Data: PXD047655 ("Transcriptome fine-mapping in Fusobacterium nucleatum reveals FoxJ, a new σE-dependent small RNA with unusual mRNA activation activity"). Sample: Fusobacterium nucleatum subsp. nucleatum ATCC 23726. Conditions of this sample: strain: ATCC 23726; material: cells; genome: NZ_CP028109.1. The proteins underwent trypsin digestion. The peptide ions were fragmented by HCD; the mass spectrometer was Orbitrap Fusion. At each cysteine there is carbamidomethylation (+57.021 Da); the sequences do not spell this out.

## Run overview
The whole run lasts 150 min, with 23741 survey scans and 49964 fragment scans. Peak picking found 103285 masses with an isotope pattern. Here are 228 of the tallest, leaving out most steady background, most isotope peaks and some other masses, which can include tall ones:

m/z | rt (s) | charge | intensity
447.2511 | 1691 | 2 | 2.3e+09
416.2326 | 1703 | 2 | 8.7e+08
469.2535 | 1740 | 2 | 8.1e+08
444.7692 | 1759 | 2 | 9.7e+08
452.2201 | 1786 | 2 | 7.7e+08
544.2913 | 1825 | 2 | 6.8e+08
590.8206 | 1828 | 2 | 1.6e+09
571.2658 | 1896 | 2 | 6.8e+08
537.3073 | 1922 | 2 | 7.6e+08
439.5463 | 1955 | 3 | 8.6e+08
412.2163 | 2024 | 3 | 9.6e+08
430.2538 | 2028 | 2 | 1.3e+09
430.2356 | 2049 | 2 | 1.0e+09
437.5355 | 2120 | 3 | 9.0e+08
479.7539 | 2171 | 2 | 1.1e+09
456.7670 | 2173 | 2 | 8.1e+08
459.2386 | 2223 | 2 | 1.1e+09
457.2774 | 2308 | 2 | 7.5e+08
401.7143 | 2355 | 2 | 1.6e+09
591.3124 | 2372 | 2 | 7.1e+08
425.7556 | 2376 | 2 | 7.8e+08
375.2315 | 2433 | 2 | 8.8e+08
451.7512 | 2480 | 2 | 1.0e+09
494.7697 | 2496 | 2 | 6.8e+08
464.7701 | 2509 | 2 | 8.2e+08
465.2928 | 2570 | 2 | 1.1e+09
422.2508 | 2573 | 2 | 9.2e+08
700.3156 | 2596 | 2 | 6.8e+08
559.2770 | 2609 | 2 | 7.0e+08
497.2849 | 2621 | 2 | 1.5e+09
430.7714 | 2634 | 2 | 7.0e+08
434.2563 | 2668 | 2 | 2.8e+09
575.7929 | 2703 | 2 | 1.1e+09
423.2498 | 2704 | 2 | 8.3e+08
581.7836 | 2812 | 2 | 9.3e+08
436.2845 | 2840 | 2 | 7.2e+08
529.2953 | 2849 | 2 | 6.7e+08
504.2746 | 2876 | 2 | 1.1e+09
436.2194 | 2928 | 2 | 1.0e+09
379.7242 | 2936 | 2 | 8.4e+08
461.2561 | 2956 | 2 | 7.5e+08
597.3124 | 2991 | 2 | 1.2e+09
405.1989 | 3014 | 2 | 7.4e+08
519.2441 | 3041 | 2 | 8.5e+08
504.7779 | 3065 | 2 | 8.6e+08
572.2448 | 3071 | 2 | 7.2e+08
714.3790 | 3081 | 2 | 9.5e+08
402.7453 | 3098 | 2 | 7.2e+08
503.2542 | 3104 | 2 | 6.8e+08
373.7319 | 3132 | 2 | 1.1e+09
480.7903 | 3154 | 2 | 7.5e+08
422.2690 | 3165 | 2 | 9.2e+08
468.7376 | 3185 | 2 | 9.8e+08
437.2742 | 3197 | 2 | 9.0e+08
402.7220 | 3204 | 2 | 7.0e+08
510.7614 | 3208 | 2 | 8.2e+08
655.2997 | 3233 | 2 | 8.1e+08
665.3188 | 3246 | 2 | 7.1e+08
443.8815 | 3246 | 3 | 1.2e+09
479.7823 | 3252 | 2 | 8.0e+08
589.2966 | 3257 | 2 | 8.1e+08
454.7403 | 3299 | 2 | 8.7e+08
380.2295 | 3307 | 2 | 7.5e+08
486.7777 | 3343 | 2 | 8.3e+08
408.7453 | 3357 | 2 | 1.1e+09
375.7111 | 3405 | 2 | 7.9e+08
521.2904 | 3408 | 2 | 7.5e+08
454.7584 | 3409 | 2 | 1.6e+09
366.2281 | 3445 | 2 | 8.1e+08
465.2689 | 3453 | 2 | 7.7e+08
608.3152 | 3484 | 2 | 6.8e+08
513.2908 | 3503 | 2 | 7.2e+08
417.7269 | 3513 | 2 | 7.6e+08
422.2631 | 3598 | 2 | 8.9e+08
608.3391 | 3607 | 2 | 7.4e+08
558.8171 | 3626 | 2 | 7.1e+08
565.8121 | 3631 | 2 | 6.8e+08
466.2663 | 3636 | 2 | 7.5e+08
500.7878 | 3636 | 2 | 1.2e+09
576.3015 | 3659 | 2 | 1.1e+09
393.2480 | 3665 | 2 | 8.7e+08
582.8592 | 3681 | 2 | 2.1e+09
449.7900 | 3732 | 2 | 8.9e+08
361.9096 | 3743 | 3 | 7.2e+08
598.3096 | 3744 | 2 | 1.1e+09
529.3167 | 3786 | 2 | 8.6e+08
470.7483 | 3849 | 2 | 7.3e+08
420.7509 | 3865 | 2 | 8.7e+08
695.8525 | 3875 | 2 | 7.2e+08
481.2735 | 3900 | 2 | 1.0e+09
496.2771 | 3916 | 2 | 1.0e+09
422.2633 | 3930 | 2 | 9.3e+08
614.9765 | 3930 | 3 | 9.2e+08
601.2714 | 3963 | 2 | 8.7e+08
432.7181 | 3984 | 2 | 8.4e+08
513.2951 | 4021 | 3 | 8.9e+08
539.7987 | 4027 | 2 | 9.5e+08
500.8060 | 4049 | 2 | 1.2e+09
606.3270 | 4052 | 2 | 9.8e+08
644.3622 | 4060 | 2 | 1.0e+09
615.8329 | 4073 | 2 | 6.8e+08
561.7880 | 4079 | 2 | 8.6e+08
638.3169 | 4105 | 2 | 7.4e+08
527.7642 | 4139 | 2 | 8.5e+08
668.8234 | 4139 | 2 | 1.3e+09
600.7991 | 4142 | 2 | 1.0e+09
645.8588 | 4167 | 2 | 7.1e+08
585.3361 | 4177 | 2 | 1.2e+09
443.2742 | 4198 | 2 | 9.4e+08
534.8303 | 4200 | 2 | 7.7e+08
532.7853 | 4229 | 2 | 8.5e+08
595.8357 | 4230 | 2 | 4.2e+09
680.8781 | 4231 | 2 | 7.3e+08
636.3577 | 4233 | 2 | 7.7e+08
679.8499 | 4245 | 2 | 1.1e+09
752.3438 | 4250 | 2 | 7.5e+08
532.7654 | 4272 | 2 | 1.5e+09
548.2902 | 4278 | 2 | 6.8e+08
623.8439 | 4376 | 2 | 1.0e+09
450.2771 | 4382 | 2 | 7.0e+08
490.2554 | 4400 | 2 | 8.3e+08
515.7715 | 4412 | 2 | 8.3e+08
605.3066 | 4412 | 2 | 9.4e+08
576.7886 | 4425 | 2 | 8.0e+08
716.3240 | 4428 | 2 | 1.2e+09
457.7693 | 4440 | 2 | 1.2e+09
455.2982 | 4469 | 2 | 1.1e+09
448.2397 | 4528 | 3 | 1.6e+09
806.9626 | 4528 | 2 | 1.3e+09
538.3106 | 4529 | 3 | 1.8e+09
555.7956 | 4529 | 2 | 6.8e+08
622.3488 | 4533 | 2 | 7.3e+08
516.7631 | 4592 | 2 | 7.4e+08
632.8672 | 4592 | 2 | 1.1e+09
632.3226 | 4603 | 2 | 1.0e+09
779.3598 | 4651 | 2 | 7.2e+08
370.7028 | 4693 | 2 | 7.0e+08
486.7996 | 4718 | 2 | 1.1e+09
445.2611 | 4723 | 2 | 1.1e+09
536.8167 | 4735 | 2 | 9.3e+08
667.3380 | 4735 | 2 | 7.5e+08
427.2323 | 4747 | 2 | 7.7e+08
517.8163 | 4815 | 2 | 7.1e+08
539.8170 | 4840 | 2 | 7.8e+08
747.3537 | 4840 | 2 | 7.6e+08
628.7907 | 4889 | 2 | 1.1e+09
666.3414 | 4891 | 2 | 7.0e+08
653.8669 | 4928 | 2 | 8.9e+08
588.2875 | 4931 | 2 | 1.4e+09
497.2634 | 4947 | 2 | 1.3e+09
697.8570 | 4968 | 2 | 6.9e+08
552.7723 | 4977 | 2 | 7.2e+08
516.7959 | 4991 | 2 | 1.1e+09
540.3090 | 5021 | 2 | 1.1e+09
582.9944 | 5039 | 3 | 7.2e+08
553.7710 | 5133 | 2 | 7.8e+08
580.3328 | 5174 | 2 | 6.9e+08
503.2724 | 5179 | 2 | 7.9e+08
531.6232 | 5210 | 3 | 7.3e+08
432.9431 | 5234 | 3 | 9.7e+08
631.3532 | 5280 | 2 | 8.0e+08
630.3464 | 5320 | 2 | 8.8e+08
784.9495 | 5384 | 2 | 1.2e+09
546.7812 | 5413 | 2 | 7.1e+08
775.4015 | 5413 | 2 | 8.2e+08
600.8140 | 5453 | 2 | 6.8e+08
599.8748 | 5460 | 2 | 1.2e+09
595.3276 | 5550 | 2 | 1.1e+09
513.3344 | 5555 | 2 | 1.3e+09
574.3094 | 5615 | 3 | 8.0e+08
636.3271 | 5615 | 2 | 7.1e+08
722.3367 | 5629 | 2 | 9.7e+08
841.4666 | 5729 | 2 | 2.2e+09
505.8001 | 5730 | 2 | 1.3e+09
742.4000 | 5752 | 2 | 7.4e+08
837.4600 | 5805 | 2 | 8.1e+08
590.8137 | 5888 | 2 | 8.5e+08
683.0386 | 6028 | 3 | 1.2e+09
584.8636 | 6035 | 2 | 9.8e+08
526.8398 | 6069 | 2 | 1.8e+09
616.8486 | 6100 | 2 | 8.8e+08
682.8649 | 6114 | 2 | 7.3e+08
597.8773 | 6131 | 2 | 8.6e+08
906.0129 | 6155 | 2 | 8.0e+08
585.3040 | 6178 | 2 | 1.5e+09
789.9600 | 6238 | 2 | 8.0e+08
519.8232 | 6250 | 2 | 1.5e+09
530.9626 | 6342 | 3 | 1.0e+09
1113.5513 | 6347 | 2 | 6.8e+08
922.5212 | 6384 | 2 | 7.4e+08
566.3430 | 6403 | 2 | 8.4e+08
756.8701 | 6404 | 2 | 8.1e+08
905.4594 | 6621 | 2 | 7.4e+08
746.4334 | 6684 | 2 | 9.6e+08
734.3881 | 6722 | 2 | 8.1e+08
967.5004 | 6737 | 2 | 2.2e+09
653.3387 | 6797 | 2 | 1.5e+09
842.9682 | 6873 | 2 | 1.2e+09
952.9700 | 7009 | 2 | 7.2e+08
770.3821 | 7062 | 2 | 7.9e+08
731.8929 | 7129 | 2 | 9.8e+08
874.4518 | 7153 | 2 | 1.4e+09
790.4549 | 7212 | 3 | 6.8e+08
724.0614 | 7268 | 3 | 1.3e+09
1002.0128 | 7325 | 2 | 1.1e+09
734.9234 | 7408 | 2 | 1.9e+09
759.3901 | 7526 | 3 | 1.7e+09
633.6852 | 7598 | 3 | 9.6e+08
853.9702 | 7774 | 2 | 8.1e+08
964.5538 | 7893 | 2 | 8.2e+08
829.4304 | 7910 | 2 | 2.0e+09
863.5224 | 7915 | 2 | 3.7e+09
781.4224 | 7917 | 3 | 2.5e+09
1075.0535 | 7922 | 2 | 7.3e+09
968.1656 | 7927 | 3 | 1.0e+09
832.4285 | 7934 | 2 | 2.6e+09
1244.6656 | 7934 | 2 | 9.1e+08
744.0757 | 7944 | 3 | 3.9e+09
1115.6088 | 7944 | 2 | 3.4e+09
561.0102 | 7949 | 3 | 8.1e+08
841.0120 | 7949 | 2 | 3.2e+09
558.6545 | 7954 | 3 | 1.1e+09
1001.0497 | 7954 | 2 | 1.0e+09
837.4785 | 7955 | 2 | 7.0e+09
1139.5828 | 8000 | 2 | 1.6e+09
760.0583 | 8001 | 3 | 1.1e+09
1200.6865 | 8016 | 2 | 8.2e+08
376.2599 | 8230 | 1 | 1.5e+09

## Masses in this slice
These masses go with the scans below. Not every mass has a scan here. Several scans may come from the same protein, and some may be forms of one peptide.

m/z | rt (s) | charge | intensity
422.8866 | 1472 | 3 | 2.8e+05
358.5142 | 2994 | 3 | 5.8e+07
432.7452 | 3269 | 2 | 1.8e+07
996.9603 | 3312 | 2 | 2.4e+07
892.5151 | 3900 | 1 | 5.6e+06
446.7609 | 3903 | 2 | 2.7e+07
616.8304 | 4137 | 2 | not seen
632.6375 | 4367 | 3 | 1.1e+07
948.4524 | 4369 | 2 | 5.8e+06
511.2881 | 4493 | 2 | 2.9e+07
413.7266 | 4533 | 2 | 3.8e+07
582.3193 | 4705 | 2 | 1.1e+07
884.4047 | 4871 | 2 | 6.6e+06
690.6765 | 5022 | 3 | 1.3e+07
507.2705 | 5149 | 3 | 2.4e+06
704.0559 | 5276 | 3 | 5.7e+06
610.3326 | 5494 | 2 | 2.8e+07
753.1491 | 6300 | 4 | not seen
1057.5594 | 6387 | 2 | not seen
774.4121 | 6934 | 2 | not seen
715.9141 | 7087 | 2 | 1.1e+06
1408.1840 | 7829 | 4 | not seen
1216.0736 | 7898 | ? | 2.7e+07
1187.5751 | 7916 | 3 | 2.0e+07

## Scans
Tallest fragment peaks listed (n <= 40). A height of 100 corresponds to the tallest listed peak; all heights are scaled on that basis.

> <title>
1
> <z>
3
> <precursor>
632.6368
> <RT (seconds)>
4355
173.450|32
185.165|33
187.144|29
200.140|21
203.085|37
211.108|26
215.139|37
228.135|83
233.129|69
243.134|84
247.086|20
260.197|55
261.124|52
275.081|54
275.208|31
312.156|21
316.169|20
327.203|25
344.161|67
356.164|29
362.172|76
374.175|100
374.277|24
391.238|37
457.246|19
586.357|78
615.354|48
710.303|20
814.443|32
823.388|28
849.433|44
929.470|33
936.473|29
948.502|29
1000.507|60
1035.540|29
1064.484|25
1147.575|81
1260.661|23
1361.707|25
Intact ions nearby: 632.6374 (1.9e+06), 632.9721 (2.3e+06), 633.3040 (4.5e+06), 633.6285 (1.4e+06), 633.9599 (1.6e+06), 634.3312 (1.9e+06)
Call: NCPYTIFADNNPDVKK
Match confidence: 99%
Source protein: Dihydrofolate synthase/folylpolyglutamate synthase (folC, D5RA58)
Peaks accounted for:
m/z 247.086: a2
m/z 275.081: b2
m/z 275.208: y2
m/z 312.156: PDV internal
m/z 344.161: PYT-H2O internal
m/z 362.172: PYT internal
m/z 374.277: y3
m/z 586.357: y5
m/z 814.443: y7
m/z 929.470: y8
m/z 1000.507: y9
m/z 1147.575: y10
m/z 1260.661: y11
m/z 1361.707: y12

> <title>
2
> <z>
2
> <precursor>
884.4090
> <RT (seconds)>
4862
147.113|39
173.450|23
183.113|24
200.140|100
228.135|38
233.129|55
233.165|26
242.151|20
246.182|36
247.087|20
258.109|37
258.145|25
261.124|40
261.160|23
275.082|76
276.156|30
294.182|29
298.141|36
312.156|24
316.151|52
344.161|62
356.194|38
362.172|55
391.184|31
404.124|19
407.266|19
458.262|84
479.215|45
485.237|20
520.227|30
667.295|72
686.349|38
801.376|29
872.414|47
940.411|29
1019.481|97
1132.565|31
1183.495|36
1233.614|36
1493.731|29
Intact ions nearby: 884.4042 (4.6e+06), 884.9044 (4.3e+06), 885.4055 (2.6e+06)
Compared with scan 1, the neutral mass is about 128.09 Da lighter. Shared peaks include that scan's b2. Shifted by that mass: scan 1's y5 to 458.262 (y4 here), y7 to 686.349 (y6 here), y8 to 801.376 (y7 here), y9 to 872.414 (y8 here), y10 to 1019.481 (y9 here).
Call: NCPYTIFADNNPDVK
Match confidence: 99%
Source protein: Dihydrofolate synthase/folylpolyglutamate synthase (folC, D5RA58)
Peaks accounted for:
m/z 147.113: y1
m/z 246.182: y2
m/z 247.087: a2
m/z 275.082: b2
m/z 312.156: PDV internal
m/z 344.161: PYT-H2O internal
m/z 362.172: PYT internal
m/z 458.262: y4
m/z 686.349: y6
m/z 801.376: y7
m/z 872.414: y8
m/z 1019.481: y9
m/z 1132.565: y10
m/z 1233.614: y11
m/z 1493.731: y13
Looks chimeric with: NLQEVNECIFEDEK, charge 2, m/z 883.90; its peaks: b2 228.135, y2 276.156, b3 356.194, y3 391.184, b4 485.237, y4 520.227, y5 667.295, y7 940.411, y9 1183.495

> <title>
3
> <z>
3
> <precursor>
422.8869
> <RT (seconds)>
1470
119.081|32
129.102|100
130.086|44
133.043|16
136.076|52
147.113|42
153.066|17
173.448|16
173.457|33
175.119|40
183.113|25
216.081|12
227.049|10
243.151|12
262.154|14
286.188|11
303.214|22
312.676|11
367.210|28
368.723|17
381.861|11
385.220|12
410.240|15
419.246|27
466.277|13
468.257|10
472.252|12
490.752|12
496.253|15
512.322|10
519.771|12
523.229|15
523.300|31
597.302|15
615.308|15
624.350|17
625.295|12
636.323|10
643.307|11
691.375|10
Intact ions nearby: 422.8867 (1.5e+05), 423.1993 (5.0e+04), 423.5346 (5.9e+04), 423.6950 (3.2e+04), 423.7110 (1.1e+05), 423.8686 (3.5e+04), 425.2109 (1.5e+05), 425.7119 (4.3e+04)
Call: EVREETGYKR
Match confidence: 99%
Source protein: Hydrolase, NUDIX family (HMPREF0397_0577, D5RBJ2)
Peaks accounted for:
m/z 136.076: imm Y
m/z 175.119: y1
m/z 262.154: y4++
m/z 286.188: y2-NH3
m/z 303.214: y2
m/z 312.676: y5++
m/z 367.210: b3-H2O
m/z 385.220: b3
m/z 466.277: y3
m/z 496.253: b4-H2O
m/z 519.771: y8++
m/z 523.300: y4
m/z 615.308: a5
m/z 624.350: y5
m/z 625.295: b5-H2O
m/z 643.307: b5

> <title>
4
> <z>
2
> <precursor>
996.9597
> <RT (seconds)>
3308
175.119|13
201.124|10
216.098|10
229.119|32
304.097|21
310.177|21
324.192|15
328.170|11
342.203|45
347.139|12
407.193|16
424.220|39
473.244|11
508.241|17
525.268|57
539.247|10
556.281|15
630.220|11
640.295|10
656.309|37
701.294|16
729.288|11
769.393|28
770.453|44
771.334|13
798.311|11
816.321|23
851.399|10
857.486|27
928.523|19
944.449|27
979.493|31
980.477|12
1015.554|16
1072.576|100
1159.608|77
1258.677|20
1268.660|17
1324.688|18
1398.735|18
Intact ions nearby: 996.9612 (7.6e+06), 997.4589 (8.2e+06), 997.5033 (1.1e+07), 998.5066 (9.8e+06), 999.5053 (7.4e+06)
Call: no reliable match

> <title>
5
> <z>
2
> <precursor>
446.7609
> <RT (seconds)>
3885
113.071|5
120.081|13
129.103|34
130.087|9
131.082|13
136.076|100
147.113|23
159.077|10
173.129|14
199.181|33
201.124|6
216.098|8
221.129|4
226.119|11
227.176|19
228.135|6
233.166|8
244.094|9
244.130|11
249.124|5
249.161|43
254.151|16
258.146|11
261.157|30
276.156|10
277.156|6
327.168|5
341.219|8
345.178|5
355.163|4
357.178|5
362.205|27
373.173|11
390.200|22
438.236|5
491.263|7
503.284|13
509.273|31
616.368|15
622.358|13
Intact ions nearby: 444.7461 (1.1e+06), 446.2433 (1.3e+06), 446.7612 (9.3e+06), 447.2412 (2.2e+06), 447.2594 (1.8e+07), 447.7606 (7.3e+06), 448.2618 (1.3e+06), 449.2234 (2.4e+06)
Call: YILLNEK
Match confidence: 90%
Source protein: Alpha-2-macroglobulin family protein (HMPREF0397_0223, D5RAI8)
Peaks accounted for:
m/z 129.103: y1-H2O
m/z 130.087: y1-NH3
m/z 136.076: imm Y
m/z 147.113: y1
m/z 199.181: IL-CO internal
m/z 216.098: NE-CO internal
m/z 227.176: IL internal
m/z 228.135: LN internal
m/z 244.094: NE internal
m/z 249.161: a2
m/z 258.146: y2-H2O
m/z 276.156: y2
m/z 277.156: b2
m/z 341.219: LLN internal
m/z 357.178: LNE internal
m/z 373.173: y3-NH3
m/z 390.200: y3
m/z 503.284: y4
m/z 616.368: y5

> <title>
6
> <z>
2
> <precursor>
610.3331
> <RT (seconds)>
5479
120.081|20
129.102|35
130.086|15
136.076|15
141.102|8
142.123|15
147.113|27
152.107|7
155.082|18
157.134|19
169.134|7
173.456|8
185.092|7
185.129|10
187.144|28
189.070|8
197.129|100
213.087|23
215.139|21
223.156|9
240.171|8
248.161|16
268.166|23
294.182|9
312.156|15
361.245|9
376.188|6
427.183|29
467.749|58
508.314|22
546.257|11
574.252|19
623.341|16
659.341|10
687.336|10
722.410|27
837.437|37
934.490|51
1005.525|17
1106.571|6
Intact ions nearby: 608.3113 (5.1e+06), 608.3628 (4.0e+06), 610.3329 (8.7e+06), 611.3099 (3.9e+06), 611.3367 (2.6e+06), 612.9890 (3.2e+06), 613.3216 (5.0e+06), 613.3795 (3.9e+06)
Call: LTAPDVDFLTK
Match confidence: 99%
Source protein: ATP-dependent dethiobiotin synthetase BioD (bioD, Q8RET9)
Peaks accounted for:
m/z 120.081: imm F
m/z 129.102: y1-H2O
m/z 130.086: y1-NH3
m/z 147.113: y1
m/z 185.092: PD-CO internal
m/z 187.144: a2
m/z 197.129: b2-H2O
m/z 213.087: PD internal
m/z 215.139: b2
m/z 248.161: y2
m/z 268.166: b3-H2O
m/z 312.156: PDV internal
m/z 361.245: y3
m/z 376.188: DFL internal
m/z 427.183: PDVD internal
m/z 467.749: y8++
m/z 508.314: y4
m/z 574.252: PDVDF internal
m/z 623.341: y5
m/z 687.336: PDVDFL internal
m/z 722.410: y6
m/z 837.437: y7
m/z 934.490: y8
m/z 1005.525: y9
m/z 1106.571: y10

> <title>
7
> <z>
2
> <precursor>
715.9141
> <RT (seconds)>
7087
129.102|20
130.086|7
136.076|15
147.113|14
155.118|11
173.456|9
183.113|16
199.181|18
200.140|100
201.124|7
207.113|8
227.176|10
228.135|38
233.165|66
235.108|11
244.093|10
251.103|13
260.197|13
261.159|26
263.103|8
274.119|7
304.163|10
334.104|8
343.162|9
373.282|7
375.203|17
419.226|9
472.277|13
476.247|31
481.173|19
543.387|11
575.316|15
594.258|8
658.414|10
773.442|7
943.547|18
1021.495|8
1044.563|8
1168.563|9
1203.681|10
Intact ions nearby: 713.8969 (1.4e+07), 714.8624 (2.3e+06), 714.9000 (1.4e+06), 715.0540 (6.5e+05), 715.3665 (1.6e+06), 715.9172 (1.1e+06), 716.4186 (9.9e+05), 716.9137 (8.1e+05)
Call: NIFLGIDN[Deamidated]GLILK
Match confidence: 99%
Source protein: Ribonuclease, Rne/Rng family (rng, D5RC71)
Peaks accounted for:
m/z 129.102: y1-H2O
m/z 130.086: y1-NH3
m/z 147.113: y1
m/z 199.181: LI-CO internal
m/z 200.140: a2
m/z 227.176: LI internal
m/z 228.135: b2
m/z 233.165: IF-CO internal
m/z 260.197: y2
m/z 261.159: IF internal
m/z 373.282: y3
m/z 375.203: b3
m/z 472.277: y9++
m/z 543.387: y5
m/z 658.414: y6
m/z 773.442: y7
m/z 943.547: y9

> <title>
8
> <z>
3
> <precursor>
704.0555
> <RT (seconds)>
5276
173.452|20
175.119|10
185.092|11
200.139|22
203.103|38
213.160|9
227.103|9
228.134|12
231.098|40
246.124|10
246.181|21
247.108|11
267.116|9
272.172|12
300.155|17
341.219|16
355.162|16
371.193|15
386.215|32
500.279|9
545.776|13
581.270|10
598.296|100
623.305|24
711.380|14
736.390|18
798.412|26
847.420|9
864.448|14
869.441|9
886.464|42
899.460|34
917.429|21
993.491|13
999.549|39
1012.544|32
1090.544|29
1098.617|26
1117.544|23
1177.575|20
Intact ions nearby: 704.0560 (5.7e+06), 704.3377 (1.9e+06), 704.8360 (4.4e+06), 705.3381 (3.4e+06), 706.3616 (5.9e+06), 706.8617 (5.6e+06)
Call: KLNEISSNIVLTSIPDNPR
Match confidence: 99%
Source protein: Dihydrofolate synthase/folylpolyglutamate synthase (folC, D5RA58)
Peaks accounted for:
m/z 175.119: y1
m/z 200.139: LN-CO internal
m/z 213.160: IV internal
m/z 228.134: LN internal
m/z 272.172: y2
m/z 386.215: y3
m/z 500.279: b9++
m/z 581.270: y5-NH3
m/z 598.296: y5
m/z 711.380: y6
m/z 798.412: y7
m/z 869.441: b8-NH3
m/z 886.464: b8
m/z 899.460: y8
m/z 999.549: b9
m/z 1012.544: y9
m/z 1098.617: b10
Looks chimeric with: TESPEQIFDDVK, charge 2, m/z 704.34; its peaks: b2 231.098, y2 246.181, y5 623.305, y6 736.390, y7 864.448, y8 993.491, y9 1090.544, y10 1177.575

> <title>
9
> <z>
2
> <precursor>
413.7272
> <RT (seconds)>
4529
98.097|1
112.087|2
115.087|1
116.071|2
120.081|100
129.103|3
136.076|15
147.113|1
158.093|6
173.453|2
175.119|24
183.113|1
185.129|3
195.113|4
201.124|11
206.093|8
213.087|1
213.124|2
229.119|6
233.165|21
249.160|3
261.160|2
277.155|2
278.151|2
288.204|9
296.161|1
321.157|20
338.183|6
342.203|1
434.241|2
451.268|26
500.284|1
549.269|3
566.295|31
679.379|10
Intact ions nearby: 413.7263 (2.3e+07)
Call: unknown

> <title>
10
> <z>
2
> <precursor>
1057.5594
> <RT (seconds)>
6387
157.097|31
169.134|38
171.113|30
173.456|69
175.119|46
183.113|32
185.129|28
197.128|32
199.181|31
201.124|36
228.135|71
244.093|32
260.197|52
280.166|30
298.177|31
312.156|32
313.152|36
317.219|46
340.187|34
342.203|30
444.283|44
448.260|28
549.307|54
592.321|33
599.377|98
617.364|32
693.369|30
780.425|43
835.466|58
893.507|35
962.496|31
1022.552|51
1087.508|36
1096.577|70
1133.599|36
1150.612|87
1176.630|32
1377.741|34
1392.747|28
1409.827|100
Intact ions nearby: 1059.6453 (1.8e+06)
Call: VGAINHTMLTLNALDTMGIK selected as M+1
Match confidence: 99%
Source protein: ATP-dependent dethiobiotin synthetase BioD (bioD, Q8RET9)
Peaks accounted for:
m/z 157.097: b2
m/z 228.135: b3
m/z 260.197: y2
m/z 317.219: y3
m/z 448.260: y4
m/z 549.307: y5
m/z 592.321: b6
m/z 693.369: b7
m/z 962.496: y9
m/z 1176.630: y11

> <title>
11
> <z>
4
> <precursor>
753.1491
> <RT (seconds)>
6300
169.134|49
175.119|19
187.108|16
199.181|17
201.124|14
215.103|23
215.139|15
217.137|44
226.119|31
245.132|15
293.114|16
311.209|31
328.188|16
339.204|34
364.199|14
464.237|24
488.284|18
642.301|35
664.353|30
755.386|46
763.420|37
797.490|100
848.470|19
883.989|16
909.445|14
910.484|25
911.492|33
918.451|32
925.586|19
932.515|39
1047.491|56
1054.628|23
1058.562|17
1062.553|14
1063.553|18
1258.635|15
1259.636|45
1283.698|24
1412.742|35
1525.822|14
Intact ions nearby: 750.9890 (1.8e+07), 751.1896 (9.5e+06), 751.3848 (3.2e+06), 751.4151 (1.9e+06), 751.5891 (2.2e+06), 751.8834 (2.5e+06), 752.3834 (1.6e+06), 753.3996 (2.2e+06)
Call: AGVHNYIYEVPAGLIENDEKPIVALER
Match confidence: 99%
Source protein: Hydrolase, NUDIX family (HMPREF0397_0577, D5RBJ2)
Peaks accounted for:
m/z 175.119: y1
m/z 226.119: PAG internal
m/z 293.114: YE internal
m/z 339.204: PAGL internal
m/z 488.284: y4
m/z 642.301: b6
m/z 755.386: b7
m/z 763.420: y13++
m/z 797.490: y7
m/z 848.470: y15++
m/z 883.989: y16++
m/z 918.451: b8
m/z 925.586: y8
m/z 932.515: y17++
m/z 1047.491: b9
m/z 1054.628: y9
m/z 1283.698: y11
m/z 1412.742: y12
m/z 1525.822: y13

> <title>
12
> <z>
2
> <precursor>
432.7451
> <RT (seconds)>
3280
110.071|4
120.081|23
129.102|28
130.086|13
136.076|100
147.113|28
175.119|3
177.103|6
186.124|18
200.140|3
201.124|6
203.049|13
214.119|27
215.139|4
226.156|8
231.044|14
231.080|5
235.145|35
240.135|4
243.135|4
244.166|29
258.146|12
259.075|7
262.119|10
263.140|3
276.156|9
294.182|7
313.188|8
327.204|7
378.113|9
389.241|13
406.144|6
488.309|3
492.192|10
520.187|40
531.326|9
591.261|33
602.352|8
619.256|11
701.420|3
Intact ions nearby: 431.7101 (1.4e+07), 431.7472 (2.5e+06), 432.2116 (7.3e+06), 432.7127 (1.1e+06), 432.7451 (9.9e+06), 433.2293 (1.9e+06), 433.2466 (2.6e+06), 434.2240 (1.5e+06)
Call: YVNVLEK
Match confidence: 99%
Source protein: Dihydrofolate synthase/folylpolyglutamate synthase (folC, D5RA58)
Peaks accounted for:
m/z 129.102: y1-H2O
m/z 130.086: y1-NH3
m/z 136.076: imm Y
m/z 147.113: y1
m/z 235.145: a2
m/z 258.146: y2-H2O
m/z 263.140: b2
m/z 276.156: y2
m/z 313.188: VNV internal
m/z 327.204: NVL internal
m/z 389.241: y3
m/z 488.309: y4
m/z 602.352: y5
m/z 701.420: y6

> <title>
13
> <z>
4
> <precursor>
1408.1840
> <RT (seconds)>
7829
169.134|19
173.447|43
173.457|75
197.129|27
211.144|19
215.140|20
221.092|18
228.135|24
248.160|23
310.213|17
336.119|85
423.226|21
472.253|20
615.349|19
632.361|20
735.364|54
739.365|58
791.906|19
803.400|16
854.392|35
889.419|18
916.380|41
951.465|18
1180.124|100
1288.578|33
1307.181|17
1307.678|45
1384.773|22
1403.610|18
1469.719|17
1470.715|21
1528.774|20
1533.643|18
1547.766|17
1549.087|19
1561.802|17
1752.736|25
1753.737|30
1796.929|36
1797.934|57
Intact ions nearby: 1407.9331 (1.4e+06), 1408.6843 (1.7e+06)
Call: none found

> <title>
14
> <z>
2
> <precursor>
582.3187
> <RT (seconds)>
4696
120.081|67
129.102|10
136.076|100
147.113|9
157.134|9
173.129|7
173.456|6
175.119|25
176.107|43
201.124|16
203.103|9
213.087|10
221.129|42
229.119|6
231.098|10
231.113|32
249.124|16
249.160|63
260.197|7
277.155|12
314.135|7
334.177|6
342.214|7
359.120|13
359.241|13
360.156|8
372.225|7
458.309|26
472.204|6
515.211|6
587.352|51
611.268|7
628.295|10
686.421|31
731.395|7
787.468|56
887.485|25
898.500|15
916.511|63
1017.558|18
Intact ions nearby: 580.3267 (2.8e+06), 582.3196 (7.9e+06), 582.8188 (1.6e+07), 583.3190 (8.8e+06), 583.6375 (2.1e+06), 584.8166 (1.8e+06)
Call: YLGVDENIIK
Match confidence: 99%
Source protein: Dihydrofolate synthase/folylpolyglutamate synthase (folC, D5RA58)
Peaks accounted for:
m/z 129.102: y1-H2O
m/z 136.076: imm Y
m/z 147.113: y1
m/z 249.160: a2
m/z 260.197: y2
m/z 277.155: b2
m/z 334.177: b3
m/z 359.120: DEN internal
m/z 472.204: DENI internal
m/z 731.395: y6
m/z 887.485: y8
Looks chimeric with: FTETVEVALR, charge 2, m/z 582.82; its peaks: y1 175.119, b2 249.124, y3 359.241, y4 458.309, y5 587.352, y6 686.421, y7 787.468, y8 916.511, y9 1017.558

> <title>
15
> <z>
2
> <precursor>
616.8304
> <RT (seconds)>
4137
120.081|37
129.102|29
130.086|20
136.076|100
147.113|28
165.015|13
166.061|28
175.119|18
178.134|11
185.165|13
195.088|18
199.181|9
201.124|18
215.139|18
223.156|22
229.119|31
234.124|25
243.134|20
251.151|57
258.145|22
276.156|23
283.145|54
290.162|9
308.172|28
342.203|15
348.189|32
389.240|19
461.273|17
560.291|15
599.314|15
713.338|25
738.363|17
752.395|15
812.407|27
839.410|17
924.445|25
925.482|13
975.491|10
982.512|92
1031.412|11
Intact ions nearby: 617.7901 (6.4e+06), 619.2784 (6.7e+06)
Call: LHGLVFNNYR
Match confidence: 99%
Source protein: ATP-dependent dethiobiotin synthetase BioD (bioD, Q8RET9)
Peaks accounted for:
m/z 120.081: imm F
m/z 136.076: imm Y
m/z 175.119: y1
m/z 195.088: HG internal
m/z 223.156: a2
m/z 251.151: b2
m/z 290.162: b3-H2O
m/z 308.172: b3
m/z 560.291: y9++
m/z 713.338: y5
m/z 812.407: y6
m/z 982.512: y8

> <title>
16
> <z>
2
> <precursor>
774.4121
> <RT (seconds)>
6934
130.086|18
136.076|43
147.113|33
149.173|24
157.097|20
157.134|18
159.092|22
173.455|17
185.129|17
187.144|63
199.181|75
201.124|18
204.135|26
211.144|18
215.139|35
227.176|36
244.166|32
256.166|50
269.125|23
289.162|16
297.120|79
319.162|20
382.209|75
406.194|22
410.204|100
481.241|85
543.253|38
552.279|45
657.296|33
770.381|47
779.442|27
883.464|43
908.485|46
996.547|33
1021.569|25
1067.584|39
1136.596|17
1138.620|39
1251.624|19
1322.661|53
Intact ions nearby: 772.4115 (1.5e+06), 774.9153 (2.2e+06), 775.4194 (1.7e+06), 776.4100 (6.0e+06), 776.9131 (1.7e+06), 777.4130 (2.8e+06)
Call: [Gln->pyro-Glu]-QNAIAALILNHSGDK
Match confidence: 99%
Source protein: Hydrolase, NUDIX family (HMPREF0397_0577, D5RBJ2)
Peaks accounted for:
m/z 130.086: y1-NH3
m/z 147.113: y1
m/z 157.134: AI-CO internal
m/z 185.129: AI internal
m/z 199.181: LI-CO internal
m/z 227.176: LI internal
m/z 256.166: AIA internal
m/z 269.125: a3
m/z 297.120: b3
m/z 319.162: y3
m/z 382.209: a4
m/z 406.194: y4
m/z 410.204: b4
m/z 481.241: b5
m/z 543.253: y5
m/z 552.279: b6
m/z 657.296: y6
m/z 770.381: y7
m/z 883.464: y8
m/z 996.547: y9
m/z 1067.584: y10
m/z 1138.620: y11

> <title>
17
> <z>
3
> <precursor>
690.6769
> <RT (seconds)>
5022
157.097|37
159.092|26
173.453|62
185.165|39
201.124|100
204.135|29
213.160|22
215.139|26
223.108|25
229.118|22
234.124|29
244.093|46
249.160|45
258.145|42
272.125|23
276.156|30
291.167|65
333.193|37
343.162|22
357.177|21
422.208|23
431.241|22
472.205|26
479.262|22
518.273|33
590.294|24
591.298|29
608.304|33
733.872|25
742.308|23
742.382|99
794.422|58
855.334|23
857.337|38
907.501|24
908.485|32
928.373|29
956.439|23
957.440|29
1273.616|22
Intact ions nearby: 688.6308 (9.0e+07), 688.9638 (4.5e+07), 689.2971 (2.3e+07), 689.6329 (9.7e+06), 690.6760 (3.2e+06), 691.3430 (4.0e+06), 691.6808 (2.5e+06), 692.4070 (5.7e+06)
Call: VGVDTDPLNNHNLEYLEK
Match confidence: 90%
Source protein: Hydrolase, NUDIX family (HMPREF0397_0577, D5RBJ2)
Peaks accounted for:
m/z 157.097: b2
m/z 258.145: y2-H2O
m/z 272.125: GVD internal
m/z 276.156: y2
m/z 357.177: NLE internal
m/z 733.872: y12-NH3++
m/z 742.382: y12++
m/z 1273.616: y10
Looks chimeric with: DINEIYISHFK, charge 2, m/z 689.86; its peaks: b2 229.118, b3 343.162, y3 431.241, b4 472.205, y4 518.273, y6 794.422, y7 907.501

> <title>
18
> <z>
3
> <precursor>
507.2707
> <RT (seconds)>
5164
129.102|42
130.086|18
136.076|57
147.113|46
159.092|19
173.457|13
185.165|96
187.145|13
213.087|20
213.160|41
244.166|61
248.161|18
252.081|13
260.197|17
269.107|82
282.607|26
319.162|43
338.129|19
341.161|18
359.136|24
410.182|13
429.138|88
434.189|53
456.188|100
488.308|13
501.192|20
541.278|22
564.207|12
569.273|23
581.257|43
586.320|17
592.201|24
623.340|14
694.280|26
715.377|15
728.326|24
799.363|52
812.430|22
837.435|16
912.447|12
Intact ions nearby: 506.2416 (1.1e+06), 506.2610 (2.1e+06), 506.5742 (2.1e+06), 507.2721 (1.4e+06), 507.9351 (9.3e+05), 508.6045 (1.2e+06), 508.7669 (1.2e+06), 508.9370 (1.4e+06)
Relative to scan 6, the neutral mass is about 300.14 Da heavier. Shared peaks include that scan's y1, y2, y5 and y7.
Call: DGKLTAPDVDFLTK
Match confidence: 90%
Source protein: ATP-dependent dethiobiotin synthetase BioD (bioD, Q8RET9)
Peaks accounted for:
m/z 129.102: y1-H2O
m/z 130.086: y1-NH3
m/z 147.113: y1
m/z 248.161: y2
m/z 586.320: b6
m/z 623.340: y5
m/z 837.435: y7
Looks chimeric with: MHCYIPGWDIPK, charge 3, m/z 506.24; its peaks: y2 244.166, b2 269.107, b3 429.138, b4 592.201, y6 715.377, y7 812.430

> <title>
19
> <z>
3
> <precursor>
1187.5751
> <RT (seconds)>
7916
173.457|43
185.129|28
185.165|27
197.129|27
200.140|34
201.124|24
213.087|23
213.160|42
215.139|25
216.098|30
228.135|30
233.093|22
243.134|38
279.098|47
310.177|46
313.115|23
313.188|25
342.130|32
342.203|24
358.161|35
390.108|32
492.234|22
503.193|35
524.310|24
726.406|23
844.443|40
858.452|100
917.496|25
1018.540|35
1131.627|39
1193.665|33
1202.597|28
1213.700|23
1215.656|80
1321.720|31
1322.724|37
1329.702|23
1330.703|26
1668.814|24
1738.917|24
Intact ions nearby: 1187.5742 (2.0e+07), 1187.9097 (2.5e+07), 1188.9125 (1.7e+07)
Call: YDATNICDNIVSVITNVSLEHTEYLGDTIYK
Match confidence: 60%
Source protein: Dihydrofolate synthase/folylpolyglutamate synthase (folC, D5RA58), if the peptide is right
Peaks accounted for:
m/z 279.098: b2
m/z 310.177: y2
m/z 524.310: y4
m/z 1202.597: y10
m/z 1668.814: y14

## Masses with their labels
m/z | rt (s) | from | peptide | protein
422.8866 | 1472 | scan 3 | EVREETGYKR | Hydrolase, NUDIX family (D5RBJ2)
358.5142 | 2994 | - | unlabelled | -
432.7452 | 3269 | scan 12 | YVNVLEK | folC
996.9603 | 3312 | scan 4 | unlabelled | -
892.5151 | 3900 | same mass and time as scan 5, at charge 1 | YILLNEK | Alpha-2-macroglobulin family protein (D5RAI8)
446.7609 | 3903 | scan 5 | YILLNEK | Alpha-2-macroglobulin family protein (D5RAI8)
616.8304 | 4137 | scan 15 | LHGLVFNNYR | bioD
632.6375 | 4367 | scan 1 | NCPYTIFADNNPDVKK | folC
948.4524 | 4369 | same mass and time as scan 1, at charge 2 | NCPYTIFADNNPDVKK | folC
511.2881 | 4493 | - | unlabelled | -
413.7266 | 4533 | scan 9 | unlabelled | -
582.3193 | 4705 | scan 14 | YLGVDENIIK | folC
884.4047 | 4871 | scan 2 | NCPYTIFADNNPDVK | folC
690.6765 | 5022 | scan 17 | VGVDTDPLNNHNLEYLEK | Hydrolase, NUDIX family (D5RBJ2)
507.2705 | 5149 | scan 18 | DGKLTAPDVDFLTK | bioD
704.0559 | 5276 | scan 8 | KLNEISSNIVLTSIPDNPR | folC
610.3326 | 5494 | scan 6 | LTAPDVDFLTK | bioD
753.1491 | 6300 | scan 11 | AGVHNYIYEVPAGLIENDEKPIVALER | Hydrolase, NUDIX family (D5RBJ2)
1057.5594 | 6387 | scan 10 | VGAINHTMLTLNALDTMGIK selected as M+1 | bioD
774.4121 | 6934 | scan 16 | [Gln->pyro-Glu]-QNAIAALILNHSGDK | Hydrolase, NUDIX family (D5RBJ2)
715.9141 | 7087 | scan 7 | NIFLGIDN[Deamidated]GLILK | rng
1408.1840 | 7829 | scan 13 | unlabelled | -
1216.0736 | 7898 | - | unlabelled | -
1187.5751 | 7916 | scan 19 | YDATNICDNIVSVITNVSLEHTEYLGDTIYK (uncertain) | folC, if the peptide is right

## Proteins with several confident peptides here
- Scans 1, 2, 8, 12 and 14: 5 peptides of Dihydrofolate synthase/folylpolyglutamate synthase (folC, D5RA58). These scans cover residues 190-205, 214-220, 266-275 and 341-359 of its 415 residues. Scan 19 may belong here too.
- Scans 3, 11, 16 and 17: 4 peptides of Hydrolase, NUDIX family (HMPREF0397_0577, D5RBJ2). These scans cover residues 14-46 and 55-91 of its 171 residues.
- Scans 6, 10, 15 and 18: 4 peptides of ATP-dependent dethiobiotin synthetase BioD (bioD, Q8RET9). These scans cover residues 47-60 and 149-178 of its 219 residues.